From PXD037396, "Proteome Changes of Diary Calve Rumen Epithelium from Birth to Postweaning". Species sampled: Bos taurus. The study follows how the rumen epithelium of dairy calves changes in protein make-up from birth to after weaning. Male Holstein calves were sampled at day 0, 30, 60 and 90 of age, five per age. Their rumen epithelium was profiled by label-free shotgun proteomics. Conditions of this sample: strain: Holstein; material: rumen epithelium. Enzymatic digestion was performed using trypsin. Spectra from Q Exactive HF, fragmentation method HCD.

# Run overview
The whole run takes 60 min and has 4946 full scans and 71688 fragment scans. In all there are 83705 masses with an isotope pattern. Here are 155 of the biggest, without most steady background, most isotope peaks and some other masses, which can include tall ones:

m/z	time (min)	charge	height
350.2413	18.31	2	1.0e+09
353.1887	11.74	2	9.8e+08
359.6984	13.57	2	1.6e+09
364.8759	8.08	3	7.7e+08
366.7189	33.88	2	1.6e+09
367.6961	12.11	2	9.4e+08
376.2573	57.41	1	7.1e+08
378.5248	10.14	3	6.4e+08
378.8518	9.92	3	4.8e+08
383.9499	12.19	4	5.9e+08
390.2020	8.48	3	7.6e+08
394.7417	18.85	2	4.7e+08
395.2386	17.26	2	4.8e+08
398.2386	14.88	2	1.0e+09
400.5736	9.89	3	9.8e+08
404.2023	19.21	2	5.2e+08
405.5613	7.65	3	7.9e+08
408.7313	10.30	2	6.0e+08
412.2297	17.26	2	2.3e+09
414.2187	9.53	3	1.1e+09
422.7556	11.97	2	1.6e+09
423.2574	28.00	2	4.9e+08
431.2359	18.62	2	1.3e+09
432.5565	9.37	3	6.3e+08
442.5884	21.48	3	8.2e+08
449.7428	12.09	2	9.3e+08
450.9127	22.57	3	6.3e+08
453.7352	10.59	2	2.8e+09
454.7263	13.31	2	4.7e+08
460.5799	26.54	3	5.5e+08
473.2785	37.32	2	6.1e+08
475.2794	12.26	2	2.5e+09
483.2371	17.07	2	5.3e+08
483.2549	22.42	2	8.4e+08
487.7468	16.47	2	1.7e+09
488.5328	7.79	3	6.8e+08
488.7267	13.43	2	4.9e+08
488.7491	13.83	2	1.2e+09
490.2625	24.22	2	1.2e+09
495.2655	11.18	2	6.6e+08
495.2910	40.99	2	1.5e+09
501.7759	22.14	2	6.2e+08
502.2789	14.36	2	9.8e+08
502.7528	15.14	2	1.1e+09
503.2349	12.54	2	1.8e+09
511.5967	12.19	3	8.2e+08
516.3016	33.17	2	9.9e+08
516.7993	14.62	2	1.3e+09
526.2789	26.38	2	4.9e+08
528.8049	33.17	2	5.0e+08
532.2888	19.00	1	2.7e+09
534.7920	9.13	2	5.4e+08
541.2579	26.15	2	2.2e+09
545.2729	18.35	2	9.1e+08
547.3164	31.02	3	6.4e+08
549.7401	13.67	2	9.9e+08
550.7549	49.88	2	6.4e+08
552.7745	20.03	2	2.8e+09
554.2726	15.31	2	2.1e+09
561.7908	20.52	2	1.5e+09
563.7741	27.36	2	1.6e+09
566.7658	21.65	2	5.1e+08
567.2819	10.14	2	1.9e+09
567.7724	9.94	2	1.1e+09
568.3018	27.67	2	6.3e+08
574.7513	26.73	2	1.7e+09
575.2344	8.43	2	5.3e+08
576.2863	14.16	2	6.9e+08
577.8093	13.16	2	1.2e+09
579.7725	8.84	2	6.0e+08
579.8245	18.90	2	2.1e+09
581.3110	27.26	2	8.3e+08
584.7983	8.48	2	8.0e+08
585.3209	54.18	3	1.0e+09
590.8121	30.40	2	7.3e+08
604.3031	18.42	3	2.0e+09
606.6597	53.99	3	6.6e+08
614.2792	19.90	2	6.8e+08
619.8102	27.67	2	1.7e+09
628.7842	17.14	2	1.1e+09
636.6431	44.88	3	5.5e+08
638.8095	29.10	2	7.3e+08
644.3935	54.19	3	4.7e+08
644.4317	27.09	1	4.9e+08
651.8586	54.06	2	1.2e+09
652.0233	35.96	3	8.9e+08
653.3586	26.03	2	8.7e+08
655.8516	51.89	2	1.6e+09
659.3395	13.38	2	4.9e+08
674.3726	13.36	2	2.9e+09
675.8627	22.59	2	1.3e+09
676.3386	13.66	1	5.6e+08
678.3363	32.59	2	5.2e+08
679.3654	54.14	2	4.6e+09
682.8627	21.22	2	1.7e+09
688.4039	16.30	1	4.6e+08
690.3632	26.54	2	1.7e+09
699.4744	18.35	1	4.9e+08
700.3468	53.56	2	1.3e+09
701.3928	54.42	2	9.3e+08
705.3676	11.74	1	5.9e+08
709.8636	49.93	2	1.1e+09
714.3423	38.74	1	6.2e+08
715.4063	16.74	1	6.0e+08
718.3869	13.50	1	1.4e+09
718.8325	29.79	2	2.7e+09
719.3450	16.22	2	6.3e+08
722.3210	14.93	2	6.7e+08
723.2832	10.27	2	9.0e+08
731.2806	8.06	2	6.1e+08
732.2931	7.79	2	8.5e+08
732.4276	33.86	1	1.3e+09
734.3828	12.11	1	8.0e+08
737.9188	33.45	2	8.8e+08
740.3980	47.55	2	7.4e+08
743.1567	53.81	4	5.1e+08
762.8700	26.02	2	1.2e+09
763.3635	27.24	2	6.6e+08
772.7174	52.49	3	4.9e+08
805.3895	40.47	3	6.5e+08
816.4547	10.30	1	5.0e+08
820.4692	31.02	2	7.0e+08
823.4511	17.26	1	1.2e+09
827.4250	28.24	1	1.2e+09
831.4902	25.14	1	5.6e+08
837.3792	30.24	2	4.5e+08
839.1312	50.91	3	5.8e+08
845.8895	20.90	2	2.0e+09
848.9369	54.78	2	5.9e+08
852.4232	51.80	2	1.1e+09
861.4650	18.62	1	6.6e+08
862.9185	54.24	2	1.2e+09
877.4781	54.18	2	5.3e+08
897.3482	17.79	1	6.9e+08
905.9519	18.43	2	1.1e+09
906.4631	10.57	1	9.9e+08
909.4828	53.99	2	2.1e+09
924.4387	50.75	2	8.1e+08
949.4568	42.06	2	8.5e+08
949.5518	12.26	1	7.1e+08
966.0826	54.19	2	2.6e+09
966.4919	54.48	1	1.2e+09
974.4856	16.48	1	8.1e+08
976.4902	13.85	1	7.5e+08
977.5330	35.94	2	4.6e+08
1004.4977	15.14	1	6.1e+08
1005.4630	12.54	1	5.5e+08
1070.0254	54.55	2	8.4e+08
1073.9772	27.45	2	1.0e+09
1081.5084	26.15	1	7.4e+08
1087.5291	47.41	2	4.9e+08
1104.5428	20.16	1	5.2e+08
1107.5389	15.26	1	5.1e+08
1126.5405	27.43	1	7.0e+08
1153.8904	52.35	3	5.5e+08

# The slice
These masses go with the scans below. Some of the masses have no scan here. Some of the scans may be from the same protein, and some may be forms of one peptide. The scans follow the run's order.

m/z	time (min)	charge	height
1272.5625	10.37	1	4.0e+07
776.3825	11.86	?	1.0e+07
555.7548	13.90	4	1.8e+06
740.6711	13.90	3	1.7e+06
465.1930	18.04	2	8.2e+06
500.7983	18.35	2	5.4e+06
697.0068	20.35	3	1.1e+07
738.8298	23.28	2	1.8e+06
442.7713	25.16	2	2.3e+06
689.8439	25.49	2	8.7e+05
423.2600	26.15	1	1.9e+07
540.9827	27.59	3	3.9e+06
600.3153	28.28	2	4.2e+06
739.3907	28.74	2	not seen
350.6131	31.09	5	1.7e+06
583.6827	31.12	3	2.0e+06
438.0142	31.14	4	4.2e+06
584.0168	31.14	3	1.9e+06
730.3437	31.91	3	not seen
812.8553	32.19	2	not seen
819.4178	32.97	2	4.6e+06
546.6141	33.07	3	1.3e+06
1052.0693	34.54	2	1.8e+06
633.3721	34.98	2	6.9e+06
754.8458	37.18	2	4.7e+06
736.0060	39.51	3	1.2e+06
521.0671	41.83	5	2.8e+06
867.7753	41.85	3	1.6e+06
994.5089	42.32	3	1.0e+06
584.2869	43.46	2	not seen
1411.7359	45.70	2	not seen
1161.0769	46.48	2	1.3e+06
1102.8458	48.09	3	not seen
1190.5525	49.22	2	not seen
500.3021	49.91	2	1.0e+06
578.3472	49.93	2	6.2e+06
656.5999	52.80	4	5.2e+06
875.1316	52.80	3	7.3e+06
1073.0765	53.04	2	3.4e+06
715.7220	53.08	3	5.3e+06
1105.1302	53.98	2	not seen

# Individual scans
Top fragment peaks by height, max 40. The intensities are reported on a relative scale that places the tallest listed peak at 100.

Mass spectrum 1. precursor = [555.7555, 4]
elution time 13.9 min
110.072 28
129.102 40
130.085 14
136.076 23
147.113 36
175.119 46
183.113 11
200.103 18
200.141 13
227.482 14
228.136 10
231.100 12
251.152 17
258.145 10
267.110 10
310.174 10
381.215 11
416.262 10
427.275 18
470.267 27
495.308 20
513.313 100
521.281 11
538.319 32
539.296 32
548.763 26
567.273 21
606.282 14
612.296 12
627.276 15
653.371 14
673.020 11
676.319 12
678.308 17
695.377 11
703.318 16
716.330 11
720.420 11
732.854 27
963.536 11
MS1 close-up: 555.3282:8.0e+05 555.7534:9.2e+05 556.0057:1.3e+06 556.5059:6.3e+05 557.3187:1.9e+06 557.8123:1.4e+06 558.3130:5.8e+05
Fragment assignments:
129.102 → y1-H2O
147.113 → y1
110.072 → Imm-H
548.763 → y10 2+
136.076 → Imm-Y
567.273 → y5
678.308 → y13 2+
627.276 → y17 3+
606.282 → y11 2+
130.085 → y1-NH3
200.141 → a2
381.215 → y3
695.377 → y6
228.136 → b2
310.174 → y2
Peptide: LNLHEEEGSN(deam)GSEQKGEAYK, 95%
From: Ankyrin 3 (ANK3, A0AAA9TB66)

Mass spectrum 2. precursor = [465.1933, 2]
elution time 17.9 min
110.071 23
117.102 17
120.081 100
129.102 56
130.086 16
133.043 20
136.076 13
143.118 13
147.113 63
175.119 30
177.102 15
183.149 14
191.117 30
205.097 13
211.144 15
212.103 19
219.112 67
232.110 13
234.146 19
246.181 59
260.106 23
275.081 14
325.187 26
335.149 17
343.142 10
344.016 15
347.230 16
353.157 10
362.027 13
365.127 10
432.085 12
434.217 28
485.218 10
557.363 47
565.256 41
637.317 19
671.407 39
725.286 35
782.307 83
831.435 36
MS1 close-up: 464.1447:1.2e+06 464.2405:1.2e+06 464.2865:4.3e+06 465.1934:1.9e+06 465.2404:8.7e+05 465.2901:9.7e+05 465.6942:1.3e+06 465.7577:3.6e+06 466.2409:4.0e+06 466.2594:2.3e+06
Fragment assignments:
120.081 → Imm-F
782.307 → y6
565.256 → y4
725.286 → y5
175.119 → y1
434.217 → y3
133.043 → Imm-C(cam)
335.149 → y2
177.102 → a2
205.097 → b2
365.127 → b3
Peptide: FGC(cam)MVC(cam)R, 99%
From: Prostamide/prostaglandin F synthase (PRXL2B, Q58CY6)

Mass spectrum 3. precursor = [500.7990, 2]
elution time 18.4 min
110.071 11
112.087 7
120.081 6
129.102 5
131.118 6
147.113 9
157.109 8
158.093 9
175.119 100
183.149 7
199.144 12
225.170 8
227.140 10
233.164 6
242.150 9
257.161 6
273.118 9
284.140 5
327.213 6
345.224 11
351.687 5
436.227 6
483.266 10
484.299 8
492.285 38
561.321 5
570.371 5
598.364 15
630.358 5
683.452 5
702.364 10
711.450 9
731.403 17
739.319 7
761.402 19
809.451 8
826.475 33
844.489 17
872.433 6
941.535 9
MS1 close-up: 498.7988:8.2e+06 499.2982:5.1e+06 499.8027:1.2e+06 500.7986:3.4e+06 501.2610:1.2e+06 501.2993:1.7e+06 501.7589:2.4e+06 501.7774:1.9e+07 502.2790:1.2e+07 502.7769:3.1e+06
Fragment assignments:
175.119 → y1
492.285 → parent-NH3 2+
826.475 → b8
844.489 → y8
731.403 → y7
598.364 → b6
158.093 → y1-NH3
273.118 → y2-NH3
711.450 → b7
809.451 → b8-NH3
157.109 → y1-H2O
112.087 → Imm-R-NH3
570.371 → a6
630.358 → y6
683.452 → a7
Peptide: RITGGLLDR, 99%
From: Ankyrin 3 (ANK3, A0AAA9TB66)

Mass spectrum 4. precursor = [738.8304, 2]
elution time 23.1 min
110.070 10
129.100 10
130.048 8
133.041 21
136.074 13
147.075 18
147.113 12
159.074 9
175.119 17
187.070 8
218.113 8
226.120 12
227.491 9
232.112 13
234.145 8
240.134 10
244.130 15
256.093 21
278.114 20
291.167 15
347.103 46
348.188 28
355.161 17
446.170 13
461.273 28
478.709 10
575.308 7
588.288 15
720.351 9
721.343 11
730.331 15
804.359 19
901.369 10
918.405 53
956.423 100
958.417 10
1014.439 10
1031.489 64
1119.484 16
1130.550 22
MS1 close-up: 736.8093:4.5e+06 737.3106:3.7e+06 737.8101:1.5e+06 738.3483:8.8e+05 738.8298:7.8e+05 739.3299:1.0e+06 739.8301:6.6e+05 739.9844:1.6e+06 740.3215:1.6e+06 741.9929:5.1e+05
Fragment assignments:
1031.489 → y8
918.405 → y7
347.103 → b3
1130.550 → y9
133.041 → Imm-C(cam)
804.359 → y6
175.119 → y1
588.288 → y4
446.170 → b4
110.070 → Imm-H
159.074 → a2
187.070 → b2
Peptide: DAC(cam)VINSEFHER, 99%
From: Transmembrane 9 superfamily member (TM9SF2, A0AAA9SD81)

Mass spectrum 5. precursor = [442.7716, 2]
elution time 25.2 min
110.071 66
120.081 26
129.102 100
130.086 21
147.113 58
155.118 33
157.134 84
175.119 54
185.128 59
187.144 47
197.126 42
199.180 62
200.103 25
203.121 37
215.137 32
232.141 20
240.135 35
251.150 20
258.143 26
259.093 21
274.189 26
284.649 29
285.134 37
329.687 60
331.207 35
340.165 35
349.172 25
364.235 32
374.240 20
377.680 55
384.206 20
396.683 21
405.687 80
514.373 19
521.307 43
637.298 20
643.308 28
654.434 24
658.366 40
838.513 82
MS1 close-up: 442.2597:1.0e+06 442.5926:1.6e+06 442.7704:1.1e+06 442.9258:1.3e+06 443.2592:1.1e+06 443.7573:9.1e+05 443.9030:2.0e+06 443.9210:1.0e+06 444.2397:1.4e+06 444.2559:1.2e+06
Fragment assignments:
129.102 → y1-H2O
110.071 → Imm-H
199.180 → a2
329.687 → y5 2+
147.113 → y1
521.307 → y4
658.366 → y5
364.235 → b3
258.143 → y2-NH3
120.081 → Imm-F
130.086 → y1-NH3
374.240 → y3
384.206 → int. HFV
Peptide: LLHFVQK, 95%
From: Prostamide/prostaglandin F synthase (PRXL2B, Q58CY6)

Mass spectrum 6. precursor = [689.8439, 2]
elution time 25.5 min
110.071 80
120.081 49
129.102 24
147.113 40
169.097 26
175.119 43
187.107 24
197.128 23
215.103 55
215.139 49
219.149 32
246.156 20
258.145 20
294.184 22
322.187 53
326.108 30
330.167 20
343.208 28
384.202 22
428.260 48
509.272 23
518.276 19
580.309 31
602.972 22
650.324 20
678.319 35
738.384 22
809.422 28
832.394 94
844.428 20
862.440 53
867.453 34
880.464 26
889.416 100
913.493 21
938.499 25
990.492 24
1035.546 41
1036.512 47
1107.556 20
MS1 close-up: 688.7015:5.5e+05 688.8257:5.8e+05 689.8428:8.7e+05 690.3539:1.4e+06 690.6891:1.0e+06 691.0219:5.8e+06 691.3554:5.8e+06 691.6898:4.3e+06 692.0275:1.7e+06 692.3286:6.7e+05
Fragment assignments:
215.103 → b2
1035.546 → y10
147.113 → y1
867.453 → y8
580.309 → y5
938.499 → y9
187.107 → a2
129.102 → y1-H2O
509.272 → y4
258.145 → y2-NH3
518.276 → y10 2+
Peptide: VDEPASSLAAYQK, 99%
From: Ankyrin 3 (ANK3, A0AAA9TB66)

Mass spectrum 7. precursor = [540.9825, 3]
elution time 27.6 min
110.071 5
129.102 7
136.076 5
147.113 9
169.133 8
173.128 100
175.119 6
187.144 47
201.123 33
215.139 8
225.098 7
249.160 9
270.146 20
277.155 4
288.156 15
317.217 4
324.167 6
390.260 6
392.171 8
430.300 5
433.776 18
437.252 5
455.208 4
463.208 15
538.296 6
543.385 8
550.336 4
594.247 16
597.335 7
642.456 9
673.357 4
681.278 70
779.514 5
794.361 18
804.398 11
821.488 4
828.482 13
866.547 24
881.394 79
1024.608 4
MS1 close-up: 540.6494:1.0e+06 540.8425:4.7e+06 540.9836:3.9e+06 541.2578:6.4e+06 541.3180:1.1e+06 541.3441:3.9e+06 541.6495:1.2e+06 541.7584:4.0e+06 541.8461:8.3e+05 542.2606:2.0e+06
Fragment assignments:
828.482 → y7
147.113 → y1
129.102 → a2
597.335 → b6
1024.608 → y9
Peptide: VGLQAQPVPDEIVKK, 60%; alternatively none of these, 40%
From: Ankyrin 3 (ANK3, A0AAA9TB66), if the peptide is right
Probable co-eluting peptide: SISISMAGC(cam)R [z=2] - y1 175.119, b2 201.123, b3 288.156, y3 392.171, y4 463.208, y5 594.247, y6 681.278, y7 794.361, y8 881.394

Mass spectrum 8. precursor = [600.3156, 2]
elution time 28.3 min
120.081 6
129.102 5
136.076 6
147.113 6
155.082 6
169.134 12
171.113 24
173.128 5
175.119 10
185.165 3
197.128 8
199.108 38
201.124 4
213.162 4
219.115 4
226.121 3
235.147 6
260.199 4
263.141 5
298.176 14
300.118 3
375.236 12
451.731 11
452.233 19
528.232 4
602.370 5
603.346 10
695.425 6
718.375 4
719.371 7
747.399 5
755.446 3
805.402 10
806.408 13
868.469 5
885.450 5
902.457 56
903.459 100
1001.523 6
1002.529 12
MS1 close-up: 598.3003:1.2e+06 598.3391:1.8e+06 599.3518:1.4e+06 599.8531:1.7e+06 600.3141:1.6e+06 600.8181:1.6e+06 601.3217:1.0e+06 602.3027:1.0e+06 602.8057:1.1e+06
Fragment assignments:
902.457 → y8
199.108 → b2
171.113 → a2
298.176 → b3
375.236 → y3
169.134 → int. PV-CO
451.731 → y8 2+
603.346 → y5
805.402 → y7
175.119 → y1
197.128 → int. PV
1001.523 → y9
173.128 → int. IS-CO
718.375 → y6
201.124 → int. IS
528.232 → int. PSDID
300.118 → int. PSD
Peptide: TPVPSDIDISR, 99%
From: C-1-tetrahydrofolate synthase, cytoplasmic (MTHFD1, A4FUD0)

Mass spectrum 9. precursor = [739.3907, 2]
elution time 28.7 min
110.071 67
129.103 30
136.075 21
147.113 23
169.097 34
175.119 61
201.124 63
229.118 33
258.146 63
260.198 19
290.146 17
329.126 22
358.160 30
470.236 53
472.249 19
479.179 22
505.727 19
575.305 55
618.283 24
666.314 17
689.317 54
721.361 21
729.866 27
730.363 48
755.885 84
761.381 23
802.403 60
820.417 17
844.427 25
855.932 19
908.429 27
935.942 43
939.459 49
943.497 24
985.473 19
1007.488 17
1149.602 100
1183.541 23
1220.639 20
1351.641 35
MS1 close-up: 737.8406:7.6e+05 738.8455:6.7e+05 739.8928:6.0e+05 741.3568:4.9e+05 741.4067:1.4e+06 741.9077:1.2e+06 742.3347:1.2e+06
Fragment assignments:
1149.602 → y10
110.071 → Imm-H
258.146 → b3
175.119 → y1
802.403 → y7
575.305 → y10 2+
689.317 → y6
470.236 → y8 2+
939.459 → y8
169.097 → int. AP
618.283 → y5
1220.639 → y11
290.146 → y2
Peptide: SGLAPLHLAAQEDR, 99%
From: Ankyrin 3 (ANK3, A0AAA9TB66)

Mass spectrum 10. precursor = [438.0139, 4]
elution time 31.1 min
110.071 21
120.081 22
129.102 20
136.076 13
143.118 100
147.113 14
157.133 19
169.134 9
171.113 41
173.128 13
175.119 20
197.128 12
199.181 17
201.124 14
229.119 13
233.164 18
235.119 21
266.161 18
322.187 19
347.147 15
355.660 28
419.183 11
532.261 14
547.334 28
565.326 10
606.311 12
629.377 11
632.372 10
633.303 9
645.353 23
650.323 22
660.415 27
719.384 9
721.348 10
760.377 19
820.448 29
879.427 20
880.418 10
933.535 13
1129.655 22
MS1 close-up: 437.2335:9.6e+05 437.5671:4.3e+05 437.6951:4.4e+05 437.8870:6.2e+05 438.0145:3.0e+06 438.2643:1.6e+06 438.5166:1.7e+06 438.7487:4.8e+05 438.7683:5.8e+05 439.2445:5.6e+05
Fragment assignments:
143.118 → a2
171.113 → b2
820.448 → y6
547.334 → y4
660.415 → y5
1129.655 → y9
120.081 → Imm-F
110.071 → Imm-H
129.102 → y1-H2O
322.187 → int. ALH
266.161 → int. HK
147.113 → y1
933.535 → y7
197.128 → int. PV
629.377 → y10 2+
565.326 → y9 2+
169.134 → int. PV-CO
Peptide: AVALHKPVLC(cam)LFRPK, 99%
From: 2'-deoxynucleoside 5'-phosphate N-hydrolase 1 (DNPH1, E1BM28)

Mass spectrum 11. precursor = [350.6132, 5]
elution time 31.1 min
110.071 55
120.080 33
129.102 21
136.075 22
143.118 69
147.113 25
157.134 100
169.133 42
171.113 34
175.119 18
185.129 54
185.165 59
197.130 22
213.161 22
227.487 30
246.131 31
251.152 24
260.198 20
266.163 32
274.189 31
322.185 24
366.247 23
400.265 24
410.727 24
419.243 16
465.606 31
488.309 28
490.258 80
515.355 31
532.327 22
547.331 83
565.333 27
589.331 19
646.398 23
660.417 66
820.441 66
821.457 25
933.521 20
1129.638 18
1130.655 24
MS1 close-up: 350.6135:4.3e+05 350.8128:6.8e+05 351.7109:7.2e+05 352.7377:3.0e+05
The same neutral mass as scan 10, in a different charge state and at about the same time. Recurring here: scan 10's b2, y1, y4, y5, y6, y7, y9 and y9 2+.
Fragment assignments:
157.134 → int. AL-CO
547.331 → y4
143.118 → a2
820.441 → y6
660.417 → y5
185.165 → int. VL-CO
110.071 → Imm-H
185.129 → int. AL
169.133 → int. PV-CO
171.113 → b2
120.080 → Imm-F
266.163 → int. HK
465.606 → y11 3+
565.333 → y9 2+
147.113 → y1
410.727 → y6 2+
322.185 → int. ALH
251.152 → int. LH
400.265 → y3
197.130 → int. PV
213.161 → int. VL
129.102 → y1-H2O
933.521 → y7
1129.638 → y9
Peptide: AVALHKPVLC(cam)LFRPK, 99%
From: 2'-deoxynucleoside 5'-phosphate N-hydrolase 1 (DNPH1, E1BM28)

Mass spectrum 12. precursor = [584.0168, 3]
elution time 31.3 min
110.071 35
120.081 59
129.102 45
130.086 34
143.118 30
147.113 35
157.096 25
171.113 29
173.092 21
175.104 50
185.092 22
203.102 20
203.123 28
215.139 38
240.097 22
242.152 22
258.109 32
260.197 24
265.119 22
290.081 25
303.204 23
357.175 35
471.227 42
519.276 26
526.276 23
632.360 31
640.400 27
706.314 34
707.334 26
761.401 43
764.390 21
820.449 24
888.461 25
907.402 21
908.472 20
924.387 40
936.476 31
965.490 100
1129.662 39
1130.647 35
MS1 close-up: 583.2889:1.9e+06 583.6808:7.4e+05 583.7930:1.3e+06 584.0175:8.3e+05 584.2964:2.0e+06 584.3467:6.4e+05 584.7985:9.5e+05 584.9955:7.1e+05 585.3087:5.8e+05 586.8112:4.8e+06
Fragment assignments:
120.081 → Imm-F
129.102 → y1-H2O
1129.662 → y9
147.113 → y1
110.071 → Imm-H
130.086 → y1-NH3
143.118 → a2
171.113 → b2
820.449 → y6
242.152 → b3
Peptide: AVALHKPVLC(cam)LFRPK with an M+1 precursor, 80%; alternatively none of these, 20%
From: 2'-deoxynucleoside 5'-phosphate N-hydrolase 1 (DNPH1, E1BM28), if the peptide is right

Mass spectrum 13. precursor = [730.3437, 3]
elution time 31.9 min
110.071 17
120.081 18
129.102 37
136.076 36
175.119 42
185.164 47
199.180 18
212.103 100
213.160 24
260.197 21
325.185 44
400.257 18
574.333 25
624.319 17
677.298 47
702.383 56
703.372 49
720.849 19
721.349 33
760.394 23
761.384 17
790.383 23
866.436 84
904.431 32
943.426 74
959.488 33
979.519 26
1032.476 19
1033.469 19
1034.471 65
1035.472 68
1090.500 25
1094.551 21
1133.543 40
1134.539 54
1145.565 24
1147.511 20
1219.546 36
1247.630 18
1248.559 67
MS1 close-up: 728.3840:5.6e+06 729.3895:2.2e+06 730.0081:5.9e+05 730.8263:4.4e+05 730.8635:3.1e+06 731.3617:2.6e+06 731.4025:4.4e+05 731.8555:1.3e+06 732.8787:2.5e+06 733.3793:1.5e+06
Fragment assignments:
677.298 → y12-NH3 2+
129.102 → y1-H2O
760.394 → y7
120.081 → Imm-F
400.257 → y4
Peptide: SKDSLAQSC(cam)SESFSLC(cam)PGVK with an M+2 precursor, 60%; alternatively none of these, 40%
From: Serine/arginine repetitive matrix 2 (SRRM2, A0A3Q1M0D6), if the peptide is right

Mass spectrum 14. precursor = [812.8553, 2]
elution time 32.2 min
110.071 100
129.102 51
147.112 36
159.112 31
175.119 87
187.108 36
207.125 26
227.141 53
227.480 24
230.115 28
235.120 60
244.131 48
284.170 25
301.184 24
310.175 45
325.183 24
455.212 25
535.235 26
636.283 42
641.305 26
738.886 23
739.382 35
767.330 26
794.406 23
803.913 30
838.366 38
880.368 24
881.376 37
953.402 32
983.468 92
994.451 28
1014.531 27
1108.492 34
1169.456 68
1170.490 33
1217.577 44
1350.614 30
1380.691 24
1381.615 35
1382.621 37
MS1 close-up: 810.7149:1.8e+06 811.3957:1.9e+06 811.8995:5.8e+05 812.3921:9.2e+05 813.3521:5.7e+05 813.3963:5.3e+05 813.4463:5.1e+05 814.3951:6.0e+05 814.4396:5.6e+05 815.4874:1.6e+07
Fragment assignments:
1169.456 → y11
227.141 → b2
129.102 → y1-H2O
244.131 → y2-H2O
310.175 → b3-H2O
636.283 → y6
838.366 → y8
147.112 → y1
953.402 → y9
535.235 → y5
767.330 → y7
Peptide: (ac)-ALTQSEDAMTGDTDK, 99%
From: a variant or close relative of Ankyrin 3 (ANK3, A0AAA9TB66)

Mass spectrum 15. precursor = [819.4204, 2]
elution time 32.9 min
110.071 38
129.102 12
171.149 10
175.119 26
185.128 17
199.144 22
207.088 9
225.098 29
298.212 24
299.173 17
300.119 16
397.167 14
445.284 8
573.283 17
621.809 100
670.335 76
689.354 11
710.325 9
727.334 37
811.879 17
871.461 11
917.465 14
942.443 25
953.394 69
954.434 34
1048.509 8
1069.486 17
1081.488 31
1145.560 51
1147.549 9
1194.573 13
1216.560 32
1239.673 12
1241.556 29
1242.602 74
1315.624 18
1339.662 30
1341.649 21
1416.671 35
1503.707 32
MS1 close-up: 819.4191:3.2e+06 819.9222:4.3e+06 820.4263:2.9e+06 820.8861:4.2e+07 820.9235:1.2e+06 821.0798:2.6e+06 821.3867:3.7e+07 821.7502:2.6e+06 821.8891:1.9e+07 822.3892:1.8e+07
Fragment assignments:
621.809 → y12 2+
670.335 → y13 2+
1242.602 → y12
1145.560 → y11
1339.662 → y13
175.119 → y1
573.283 → y11 2+
185.128 → b2
299.173 → b3
917.465 → y9
689.354 → y7
1048.509 → y10
Peptide: LANPPPMVEGEGLASR, 99%
From: Ankyrin 3 (ANK3, A0AAA9TB66)

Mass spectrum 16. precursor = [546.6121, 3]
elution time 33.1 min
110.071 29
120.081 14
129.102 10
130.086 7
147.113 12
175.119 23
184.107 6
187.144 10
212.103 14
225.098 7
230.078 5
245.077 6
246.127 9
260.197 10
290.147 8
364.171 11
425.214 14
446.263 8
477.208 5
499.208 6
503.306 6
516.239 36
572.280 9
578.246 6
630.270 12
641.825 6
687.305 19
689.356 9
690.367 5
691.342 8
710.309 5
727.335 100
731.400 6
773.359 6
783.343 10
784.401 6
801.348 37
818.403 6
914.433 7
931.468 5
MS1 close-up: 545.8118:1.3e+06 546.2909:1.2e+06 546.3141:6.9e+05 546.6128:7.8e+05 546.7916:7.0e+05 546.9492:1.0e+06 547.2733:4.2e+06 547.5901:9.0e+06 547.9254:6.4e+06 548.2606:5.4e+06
Fragment assignments:
516.239 → y10-NH3 2+
175.119 → y1
689.356 → y7
818.403 → y8
931.468 → b9-H2O
Peptide: LANPPPMVEGEGLASR, 60%; alternatively none of these, 40%
From: Ankyrin 3 (ANK3, A0AAA9TB66), if the peptide is right

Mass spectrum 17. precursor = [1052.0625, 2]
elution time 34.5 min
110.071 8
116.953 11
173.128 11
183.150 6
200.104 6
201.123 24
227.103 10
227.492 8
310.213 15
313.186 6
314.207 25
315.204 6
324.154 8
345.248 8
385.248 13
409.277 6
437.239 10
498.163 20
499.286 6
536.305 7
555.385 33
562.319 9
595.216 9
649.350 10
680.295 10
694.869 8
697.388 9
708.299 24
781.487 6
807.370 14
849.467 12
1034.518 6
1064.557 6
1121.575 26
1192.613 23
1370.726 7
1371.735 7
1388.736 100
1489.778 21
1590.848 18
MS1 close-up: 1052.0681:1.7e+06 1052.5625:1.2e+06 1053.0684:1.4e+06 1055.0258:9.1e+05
Fragment assignments:
1388.736 → y15
1121.575 → y12
314.207 → b3
201.123 → b2
1192.613 → y13
1489.778 → y16
385.248 → b4
849.467 → y9
173.128 → a2
649.350 → y7
562.319 → y6
697.388 → b7-H2O
694.869 → y15 2+
1371.735 → y15-H2O isotope
1370.726 → y15-H2O
1064.557 → y11
313.186 → int. LAQ
200.104 → int. AQ
Peptide: SLLAQTTPVAGSQSLSSGTVAK, 99%
From: Serine/arginine repetitive matrix 2 (SRRM2, A0A3Q1M0D6)

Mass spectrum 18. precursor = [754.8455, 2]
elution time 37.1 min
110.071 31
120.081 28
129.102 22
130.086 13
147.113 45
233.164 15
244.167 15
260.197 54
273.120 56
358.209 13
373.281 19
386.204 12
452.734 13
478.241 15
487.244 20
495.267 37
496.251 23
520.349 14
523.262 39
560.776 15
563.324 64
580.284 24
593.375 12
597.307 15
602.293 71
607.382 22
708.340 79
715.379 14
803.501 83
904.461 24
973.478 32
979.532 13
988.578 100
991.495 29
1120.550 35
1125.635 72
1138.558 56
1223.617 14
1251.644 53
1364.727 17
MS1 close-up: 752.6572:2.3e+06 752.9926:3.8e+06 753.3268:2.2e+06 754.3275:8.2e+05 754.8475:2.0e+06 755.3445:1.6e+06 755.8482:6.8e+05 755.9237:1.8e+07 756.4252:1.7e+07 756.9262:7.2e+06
Fragment assignments:
602.293 → y5
147.113 → y1
120.081 → Imm-F
129.102 → y1-H2O
244.167 → y2
715.379 → y6
130.086 → y1-NH3
Peptide: GDLSNC(cam)FIPC(cam)TPK, 90%
From: C-1-tetrahydrofolate synthase, cytoplasmic (MTHFD1, A4FUD0)

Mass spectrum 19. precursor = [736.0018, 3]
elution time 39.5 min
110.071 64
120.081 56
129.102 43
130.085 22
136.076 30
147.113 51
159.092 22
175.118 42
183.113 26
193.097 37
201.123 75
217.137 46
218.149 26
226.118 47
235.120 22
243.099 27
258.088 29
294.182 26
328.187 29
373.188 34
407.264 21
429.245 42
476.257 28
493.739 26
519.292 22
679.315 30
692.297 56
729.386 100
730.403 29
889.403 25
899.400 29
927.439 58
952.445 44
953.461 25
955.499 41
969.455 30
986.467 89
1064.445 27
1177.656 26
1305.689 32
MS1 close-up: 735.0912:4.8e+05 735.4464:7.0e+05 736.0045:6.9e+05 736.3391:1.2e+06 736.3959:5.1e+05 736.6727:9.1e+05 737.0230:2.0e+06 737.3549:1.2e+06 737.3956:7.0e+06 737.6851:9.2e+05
Fragment assignments:
729.386 → y6
986.467 → y8
120.081 → Imm-F
217.137 → a2
175.118 → y1
373.188 → b3
493.739 → y8 2+
Peptide: MIQMEPQFGGTPC(cam)PETVQR, 90%
From: Spondin-1 (SPON1, Q9GLX9)

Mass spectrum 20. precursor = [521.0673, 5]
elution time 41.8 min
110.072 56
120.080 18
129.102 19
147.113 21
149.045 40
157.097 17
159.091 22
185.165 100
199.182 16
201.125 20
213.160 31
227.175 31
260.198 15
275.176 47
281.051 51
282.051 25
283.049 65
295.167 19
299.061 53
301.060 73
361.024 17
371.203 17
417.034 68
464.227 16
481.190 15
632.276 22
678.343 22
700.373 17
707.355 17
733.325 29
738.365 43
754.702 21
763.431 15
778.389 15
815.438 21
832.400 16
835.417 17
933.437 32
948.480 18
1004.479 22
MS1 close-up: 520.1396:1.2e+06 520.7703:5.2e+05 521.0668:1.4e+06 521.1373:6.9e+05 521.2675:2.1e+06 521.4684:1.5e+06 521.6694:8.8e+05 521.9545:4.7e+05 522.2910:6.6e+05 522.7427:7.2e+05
Fragment assignments:
185.165 → a2
110.072 → Imm-H
933.437 → y8
213.160 → b2
733.325 → y6
678.343 → y17 3+
159.091 → Imm-W
1004.479 → y9
632.276 → y5
147.113 → y1
129.102 → y1-H2O
948.480 → y16 2+
371.203 → y3
707.355 → int. PMHDLL
832.400 → y7
Peptide: IVGAPMHDLLLWNHATVTTC(cam)HSK, 90%
From: C-1-tetrahydrofolate synthase, cytoplasmic (MTHFD1, A4FUD0)

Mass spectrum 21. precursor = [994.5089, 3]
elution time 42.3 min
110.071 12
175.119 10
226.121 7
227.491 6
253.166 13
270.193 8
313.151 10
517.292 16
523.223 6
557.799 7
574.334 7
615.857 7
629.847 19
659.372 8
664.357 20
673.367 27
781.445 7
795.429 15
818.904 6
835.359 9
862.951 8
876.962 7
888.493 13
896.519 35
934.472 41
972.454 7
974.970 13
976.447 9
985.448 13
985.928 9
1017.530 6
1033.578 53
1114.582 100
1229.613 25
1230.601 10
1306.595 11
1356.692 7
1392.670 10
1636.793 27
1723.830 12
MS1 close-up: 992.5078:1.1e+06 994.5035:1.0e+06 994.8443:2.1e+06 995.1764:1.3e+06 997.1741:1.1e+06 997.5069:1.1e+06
Fragment assignments:
1114.582 → y11
1033.578 → b9
934.472 → b16 2+
896.519 → b8
673.367 → b12 2+
1636.793 → y15
1229.613 → y12
664.357 → b12-H2O 2+
629.847 → b11 2+
517.292 → b9 2+
795.429 → b14 2+
974.970 → y18 2+
888.493 → y9
253.166 → b2-NH3
1723.830 → y16
110.071 → Imm-H
175.119 → y1
313.151 → int. PQS
1392.670 → y13
270.193 → b2
226.121 → int. PQ
1356.692 → y25 2+
876.962 → b15 2+
557.799 → y11 2+
574.334 → y5
818.904 → y15 2+
523.223 → int. PFYD
1017.530 → y10
Peptide: IRPLTSLDHPQSPFYDPEGGSITQVAR, 90%
From: Spondin-1 (SPON1, Q9GLX9)

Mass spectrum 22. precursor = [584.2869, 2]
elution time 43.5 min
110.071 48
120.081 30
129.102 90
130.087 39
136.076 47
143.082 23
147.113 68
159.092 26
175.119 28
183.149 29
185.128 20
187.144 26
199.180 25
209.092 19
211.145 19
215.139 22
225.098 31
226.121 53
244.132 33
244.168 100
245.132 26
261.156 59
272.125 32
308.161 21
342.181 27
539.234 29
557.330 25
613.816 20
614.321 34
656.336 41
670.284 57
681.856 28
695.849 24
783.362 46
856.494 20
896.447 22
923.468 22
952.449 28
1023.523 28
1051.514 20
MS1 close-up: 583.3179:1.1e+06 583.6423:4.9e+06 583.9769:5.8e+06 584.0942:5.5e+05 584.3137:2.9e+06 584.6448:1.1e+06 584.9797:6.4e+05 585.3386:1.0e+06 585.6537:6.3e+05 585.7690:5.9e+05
Fragment assignments:
670.284 → y5
783.362 → y6
244.132 → a3
272.125 → b3
120.081 → Imm-F
539.234 → y4
175.119 → y1
143.082 → b2
896.447 → y7
Peptide: AAELLMGC(cam)FR, 99%
From: PCI domain-containing protein 2 (PCID2, Q2TBN6)

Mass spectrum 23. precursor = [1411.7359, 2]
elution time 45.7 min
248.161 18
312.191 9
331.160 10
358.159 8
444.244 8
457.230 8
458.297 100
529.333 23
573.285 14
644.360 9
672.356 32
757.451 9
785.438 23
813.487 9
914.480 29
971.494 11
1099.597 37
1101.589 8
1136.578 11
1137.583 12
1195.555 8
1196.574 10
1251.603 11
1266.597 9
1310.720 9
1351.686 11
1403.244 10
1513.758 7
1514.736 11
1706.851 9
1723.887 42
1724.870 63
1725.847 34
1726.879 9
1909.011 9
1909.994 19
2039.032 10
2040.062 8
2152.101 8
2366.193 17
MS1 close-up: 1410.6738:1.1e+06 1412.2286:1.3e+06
Fragment assignments:
458.297 → y4
1723.887 → y15
1099.597 → b10
672.356 → b6
914.480 → b8
529.333 → y5
785.438 → b7
248.161 → y2
573.285 → b5
1137.583 → y10 isotope
971.494 → b9
1136.578 → y10
1251.603 → y11
331.160 → b3
1706.851 → y15-NH3
813.487 → y8
644.360 → a6
1909.011 → y17
312.191 → int. PLT
444.244 → b4
457.230 → int. DIEV
358.159 → int. DIE
Peptide: SKDIEVLEGKPIYVDC(cam)YGNLAPLTK, 99%
From: Ankyrin 3 (ANK3, A0AAA9TB66)

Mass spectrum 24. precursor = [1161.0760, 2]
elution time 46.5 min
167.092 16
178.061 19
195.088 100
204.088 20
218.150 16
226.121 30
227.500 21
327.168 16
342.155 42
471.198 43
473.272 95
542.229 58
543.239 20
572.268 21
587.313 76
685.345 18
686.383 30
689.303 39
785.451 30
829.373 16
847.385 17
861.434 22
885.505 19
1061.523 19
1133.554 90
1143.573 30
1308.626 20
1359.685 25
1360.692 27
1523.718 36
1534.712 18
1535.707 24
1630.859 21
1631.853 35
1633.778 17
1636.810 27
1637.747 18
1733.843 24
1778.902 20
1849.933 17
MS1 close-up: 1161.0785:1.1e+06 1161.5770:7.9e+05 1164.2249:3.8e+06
Fragment assignments:
1523.718 → y14
1143.573 → b10-NH3
1636.810 → y15
861.434 → y9
572.268 → b5
1308.626 → y12
218.150 → y2
Peptide: SLNQEIISQFHYSAAEGDIAK, 90%
From: NAD-capped RNA hydrolase NUDT12 (NUDT12, Q29RH3)

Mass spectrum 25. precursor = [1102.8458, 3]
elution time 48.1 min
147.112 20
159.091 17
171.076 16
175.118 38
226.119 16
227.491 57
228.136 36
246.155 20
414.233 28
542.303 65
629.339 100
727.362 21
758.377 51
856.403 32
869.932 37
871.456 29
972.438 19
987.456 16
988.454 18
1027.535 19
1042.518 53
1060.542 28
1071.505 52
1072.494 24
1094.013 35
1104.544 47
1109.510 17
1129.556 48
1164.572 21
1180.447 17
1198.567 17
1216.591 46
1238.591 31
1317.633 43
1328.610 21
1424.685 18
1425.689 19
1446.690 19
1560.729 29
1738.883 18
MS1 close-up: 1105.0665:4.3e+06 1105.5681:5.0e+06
Fragment assignments:
629.339 → y6
542.303 → y5
1042.518 → y10
758.377 → y7
1129.556 → y11
1216.591 → y12
1317.633 → y13
175.118 → y1
228.136 → b2
856.403 → b7
871.456 → y8
1560.729 → y15
727.362 → b6
246.155 → y2
1446.690 → y14
988.454 → b8 isotope
159.091 → Imm-W
1198.567 → y12-H2O
987.456 → b8
Peptide: VQQEELEMSSITGWQNETSSGNLESPAQAR, 99%
From: Ankyrin 3 (ANK3, A0AAA9TB66)

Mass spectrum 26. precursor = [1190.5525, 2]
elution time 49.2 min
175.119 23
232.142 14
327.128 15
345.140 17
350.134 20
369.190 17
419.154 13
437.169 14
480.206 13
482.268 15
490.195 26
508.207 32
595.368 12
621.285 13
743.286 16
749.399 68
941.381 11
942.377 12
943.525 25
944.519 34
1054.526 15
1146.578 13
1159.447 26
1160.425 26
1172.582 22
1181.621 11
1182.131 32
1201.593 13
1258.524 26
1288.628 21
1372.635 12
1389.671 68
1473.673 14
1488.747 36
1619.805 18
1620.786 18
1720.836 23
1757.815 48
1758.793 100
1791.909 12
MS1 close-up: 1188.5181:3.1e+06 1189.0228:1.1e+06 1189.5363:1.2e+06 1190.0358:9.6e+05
Fragment assignments:
1389.671 → y12
1488.747 → y13
175.119 → y1
1720.836 → y15
1288.628 → y11
1619.805 → y14
345.140 → b3
743.286 → b7-H2O
1054.526 → y9
327.128 → b3-H2O
232.142 → y2
1201.593 → y10
1372.635 → y12-NH3
595.368 → y5
Peptide: DTQDEATMVTSFTNEDLLHGR, 90%
From: Chondroitin sulfate proteoglycan 4 (CSPG4, F1MY84)
Probable co-eluting peptide: SAYDALPSTTIVSMAC(cam)C(cam)ASGSTK [z=2] - b4 437.169, b5 508.207, b6 621.285, y9 941.381, y11 1159.447, y12 1258.524

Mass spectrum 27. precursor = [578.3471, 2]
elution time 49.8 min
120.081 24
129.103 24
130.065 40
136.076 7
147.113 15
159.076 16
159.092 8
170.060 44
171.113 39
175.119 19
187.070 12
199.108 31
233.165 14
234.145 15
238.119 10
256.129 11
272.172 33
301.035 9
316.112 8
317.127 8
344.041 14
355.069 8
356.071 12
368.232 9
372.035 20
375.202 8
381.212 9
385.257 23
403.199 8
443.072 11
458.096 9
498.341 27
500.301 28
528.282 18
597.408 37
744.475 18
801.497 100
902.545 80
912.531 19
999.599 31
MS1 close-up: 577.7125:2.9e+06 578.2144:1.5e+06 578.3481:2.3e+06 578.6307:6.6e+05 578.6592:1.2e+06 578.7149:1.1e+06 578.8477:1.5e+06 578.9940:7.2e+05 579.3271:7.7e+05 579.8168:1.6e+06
Fragment assignments:
801.497 → y7
902.545 → y8
171.113 → int. PT-CO
597.408 → y5
999.599 → y9
199.108 → int. PT
500.301 → y9 2+
498.341 → y4
120.081 → Imm-F
129.103 → a2
385.257 → y3
175.119 → y1
744.475 → y6
159.076 → int. TG
256.129 → int. PTG
238.119 → int. PTG-H2O
368.232 → y3-NH3
403.199 → int. PTGF
Peptide: GVPTGFVLPIR, 99%
From: C-1-tetrahydrofolate synthase, cytoplasmic (MTHFD1, A4FUD0)

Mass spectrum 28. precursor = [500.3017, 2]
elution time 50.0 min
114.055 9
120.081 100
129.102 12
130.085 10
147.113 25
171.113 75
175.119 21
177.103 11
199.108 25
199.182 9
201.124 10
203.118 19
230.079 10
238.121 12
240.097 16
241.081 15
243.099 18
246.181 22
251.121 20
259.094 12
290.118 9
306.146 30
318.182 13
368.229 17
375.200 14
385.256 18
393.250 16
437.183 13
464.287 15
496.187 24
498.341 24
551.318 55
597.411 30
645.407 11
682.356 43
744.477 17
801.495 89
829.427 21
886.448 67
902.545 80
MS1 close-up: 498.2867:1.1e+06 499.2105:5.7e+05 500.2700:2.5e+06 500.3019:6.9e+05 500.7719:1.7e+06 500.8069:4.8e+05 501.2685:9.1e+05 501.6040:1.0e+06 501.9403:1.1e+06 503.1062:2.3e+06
Relative to scan 27, the neutral mass is about 156.09 Da lighter. The two peak together, so the shorter may have broken off the longer in the ion source. The peaks in common include that scan's y1, y3, y4, y5, y6, y7 and y8.
Fragment assignments:
120.081 → Imm-F
801.495 → y7
902.545 → y8
171.113 → a2
597.411 → y5
306.146 → int. TGF
199.108 → b2
498.341 → y4
175.119 → y1
385.256 → y3
368.229 → y3-NH3
744.477 → y6
238.121 → b3-H2O
Peptide: PTGFVLPIR, 99%
From: C-1-tetrahydrofolate synthase, cytoplasmic (MTHFD1, A4FUD0)

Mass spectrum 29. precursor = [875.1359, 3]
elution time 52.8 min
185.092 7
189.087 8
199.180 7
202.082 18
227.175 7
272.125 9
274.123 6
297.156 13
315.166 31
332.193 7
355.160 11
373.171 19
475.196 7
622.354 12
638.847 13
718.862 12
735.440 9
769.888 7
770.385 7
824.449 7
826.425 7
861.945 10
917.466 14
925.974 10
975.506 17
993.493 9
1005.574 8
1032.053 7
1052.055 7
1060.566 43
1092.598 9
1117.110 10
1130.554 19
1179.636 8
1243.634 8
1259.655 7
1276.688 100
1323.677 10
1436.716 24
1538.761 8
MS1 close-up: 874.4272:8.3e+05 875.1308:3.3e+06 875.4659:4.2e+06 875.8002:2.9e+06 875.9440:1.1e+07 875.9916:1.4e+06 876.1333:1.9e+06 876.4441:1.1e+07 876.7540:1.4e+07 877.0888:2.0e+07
Fragment assignments:
1060.566 → y19 2+
1130.554 → y9
373.171 → b4-H2O
975.506 → y17 2+
917.466 → y16-NH3 2+
861.945 → y15 2+
1117.110 → y20 2+
925.974 → y16 2+
993.493 → y8
272.125 → b3-H2O
1243.634 → y10
1538.761 → y13
189.087 → b2
826.425 → y14 2+
1032.053 → y18 2+
770.385 → y13 2+ isotope
1052.055 → y19-NH3 2+
769.888 → y13 2+
1259.655 → y23-H2O 2+
Peptide: STTTIGLVQALGTHLHQNVFAC(cam)VR, 99%
From: C-1-tetrahydrofolate synthase, cytoplasmic (MTHFD1, A4FUD0)

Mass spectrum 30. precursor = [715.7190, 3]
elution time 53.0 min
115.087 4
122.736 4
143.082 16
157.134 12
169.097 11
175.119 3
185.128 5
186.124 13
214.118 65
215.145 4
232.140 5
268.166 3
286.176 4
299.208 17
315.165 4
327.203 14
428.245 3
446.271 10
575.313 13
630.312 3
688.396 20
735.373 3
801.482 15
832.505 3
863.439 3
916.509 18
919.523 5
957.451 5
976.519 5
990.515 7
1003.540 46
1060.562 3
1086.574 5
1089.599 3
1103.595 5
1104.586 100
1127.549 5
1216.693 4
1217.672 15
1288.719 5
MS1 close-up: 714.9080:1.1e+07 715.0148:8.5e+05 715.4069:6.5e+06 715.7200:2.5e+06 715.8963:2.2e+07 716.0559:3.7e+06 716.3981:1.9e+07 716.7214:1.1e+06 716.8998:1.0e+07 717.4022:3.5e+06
Fragment assignments:
186.124 → b2
169.097 → b2-NH3
919.523 → y9
1127.549 → b11
957.451 → b9
315.165 → b3
832.505 → y8
Peptide: KGEPISTEDLGVSGALTVLMK, 90%
From: C-1-tetrahydrofolate synthase, cytoplasmic (MTHFD1, A4FUD0)

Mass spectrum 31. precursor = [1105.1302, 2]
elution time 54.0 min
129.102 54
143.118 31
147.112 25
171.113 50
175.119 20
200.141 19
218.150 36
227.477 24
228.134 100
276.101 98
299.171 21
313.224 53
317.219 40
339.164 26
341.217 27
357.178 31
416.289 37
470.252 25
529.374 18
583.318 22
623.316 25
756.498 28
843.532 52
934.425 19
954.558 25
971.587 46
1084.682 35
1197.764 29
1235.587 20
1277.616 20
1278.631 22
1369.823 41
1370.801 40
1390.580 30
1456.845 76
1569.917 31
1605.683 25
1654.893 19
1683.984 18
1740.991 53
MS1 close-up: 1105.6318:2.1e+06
Fragment assignments:
228.134 → b3
1456.845 → y15
129.102 → y1-H2O
1740.991 → y18
313.224 → a4
843.532 → y9
171.113 → b2
971.587 → y10
1369.823 → y14
317.219 → y3
416.289 → y4
218.150 → y2
1084.682 → y11
1569.917 → y16
143.118 → a2
1197.764 → y12
756.498 → y8
341.217 → b4
623.316 → b7-NH3
954.558 → y10-NH3
147.112 → y1
299.171 → int. GIQ
200.141 → a3
529.374 → y5
1683.984 → y17
Peptide: AVGIQGNLSGDLLQSGGLLVVAK, 99%
From: Prostamide/prostaglandin F synthase (PRXL2B, Q58CY6)

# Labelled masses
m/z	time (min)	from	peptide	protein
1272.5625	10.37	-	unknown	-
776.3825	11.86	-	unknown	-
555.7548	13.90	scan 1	LNLHEEEGSN(deam)GSEQKGEAYK	ANK3
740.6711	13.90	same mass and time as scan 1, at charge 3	LNLHEEEGSN(deam)GSEQKGEAYK	ANK3
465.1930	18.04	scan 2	FGC(cam)MVC(cam)R	PRXL2B
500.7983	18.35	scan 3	RITGGLLDR	ANK3
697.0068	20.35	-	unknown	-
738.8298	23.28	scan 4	DAC(cam)VINSEFHER	TM9SF2
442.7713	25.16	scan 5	LLHFVQK	PRXL2B
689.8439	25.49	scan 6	VDEPASSLAAYQK	ANK3
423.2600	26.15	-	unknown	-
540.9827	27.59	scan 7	VGLQAQPVPDEIVKK (uncertain)	ANK3, if the peptide is right
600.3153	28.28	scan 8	TPVPSDIDISR	MTHFD1
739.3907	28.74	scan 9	SGLAPLHLAAQEDR	ANK3
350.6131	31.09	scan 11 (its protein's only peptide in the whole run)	AVALHKPVLC(cam)LFRPK	DNPH1 (rests on one peptide)
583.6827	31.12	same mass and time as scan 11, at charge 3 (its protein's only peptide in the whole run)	AVALHKPVLC(cam)LFRPK	DNPH1 (rests on one peptide)
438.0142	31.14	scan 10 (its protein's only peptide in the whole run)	AVALHKPVLC(cam)LFRPK	DNPH1 (rests on one peptide)
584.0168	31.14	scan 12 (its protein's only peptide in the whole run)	AVALHKPVLC(cam)LFRPK with an M+1 precursor (uncertain)	DNPH1, if the peptide is right (rests on one peptide)
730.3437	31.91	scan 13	SKDSLAQSC(cam)SESFSLC(cam)PGVK with an M+2 precursor (uncertain)	SRRM2, if the peptide is right
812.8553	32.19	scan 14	(ac)-ALTQSEDAMTGDTDK	a variant or close relative of ANK3
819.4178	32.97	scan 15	LANPPPMVEGEGLASR	ANK3
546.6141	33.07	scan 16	LANPPPMVEGEGLASR (uncertain)	ANK3, if the peptide is right
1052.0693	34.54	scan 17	SLLAQTTPVAGSQSLSSGTVAK	SRRM2
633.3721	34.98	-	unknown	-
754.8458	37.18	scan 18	GDLSNC(cam)FIPC(cam)TPK	MTHFD1
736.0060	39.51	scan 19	MIQMEPQFGGTPC(cam)PETVQR	SPON1
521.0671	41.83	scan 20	IVGAPMHDLLLWNHATVTTC(cam)HSK	MTHFD1
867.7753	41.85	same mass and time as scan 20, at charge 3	IVGAPMHDLLLWNHATVTTC(cam)HSK	MTHFD1
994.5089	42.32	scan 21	IRPLTSLDHPQSPFYDPEGGSITQVAR	SPON1
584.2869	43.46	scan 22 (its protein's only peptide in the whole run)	AAELLMGC(cam)FR	PCID2 (rests on one peptide)
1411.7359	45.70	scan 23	SKDIEVLEGKPIYVDC(cam)YGNLAPLTK	ANK3
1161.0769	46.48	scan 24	SLNQEIISQFHYSAAEGDIAK	NUDT12
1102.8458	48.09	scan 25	VQQEELEMSSITGWQNETSSGNLESPAQAR	ANK3
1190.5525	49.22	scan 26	DTQDEATMVTSFTNEDLLHGR	CSPG4
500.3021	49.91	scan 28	PTGFVLPIR	MTHFD1
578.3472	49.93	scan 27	GVPTGFVLPIR	MTHFD1
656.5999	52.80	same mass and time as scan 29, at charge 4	STTTIGLVQALGTHLHQNVFAC(cam)VR	MTHFD1
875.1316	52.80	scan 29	STTTIGLVQALGTHLHQNVFAC(cam)VR	MTHFD1
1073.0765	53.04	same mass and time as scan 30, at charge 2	KGEPISTEDLGVSGALTVLMK	MTHFD1
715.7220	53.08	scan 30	KGEPISTEDLGVSGALTVLMK	MTHFD1
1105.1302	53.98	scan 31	AVGIQGNLSGDLLQSGGLLVVAK	PRXL2B

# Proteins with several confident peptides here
- Scans 1, 3, 6, 9, 14, 15, 23 and 25: 8 peptides of Ankyrin 3 (ANK3, A0AAA9TB66) or of its close relatives. Scans 7 and 16 may belong here too.
- Scans 2, 5 and 31: 3 peptides of Prostamide/prostaglandin F synthase (PRXL2B, Q58CY6). These scans cover residues 42-48, 131-153 and 159-165 of its 201 residues.
- Scans 8, 18, 20, 27, 28, 29 and 30: 7 peptides of C-1-tetrahydrofolate synthase, cytoplasmic (MTHFD1, A4FUD0). These scans cover residues 138-150, 176-198, 314-324, 387-410, 596-616 and 879-889 of its 935 residues.
- Scans 19 and 21: 2 peptides of Spondin-1 (SPON1, Q9GLX9). These scans cover residues 376-402 and 694-712 of its 807 residues.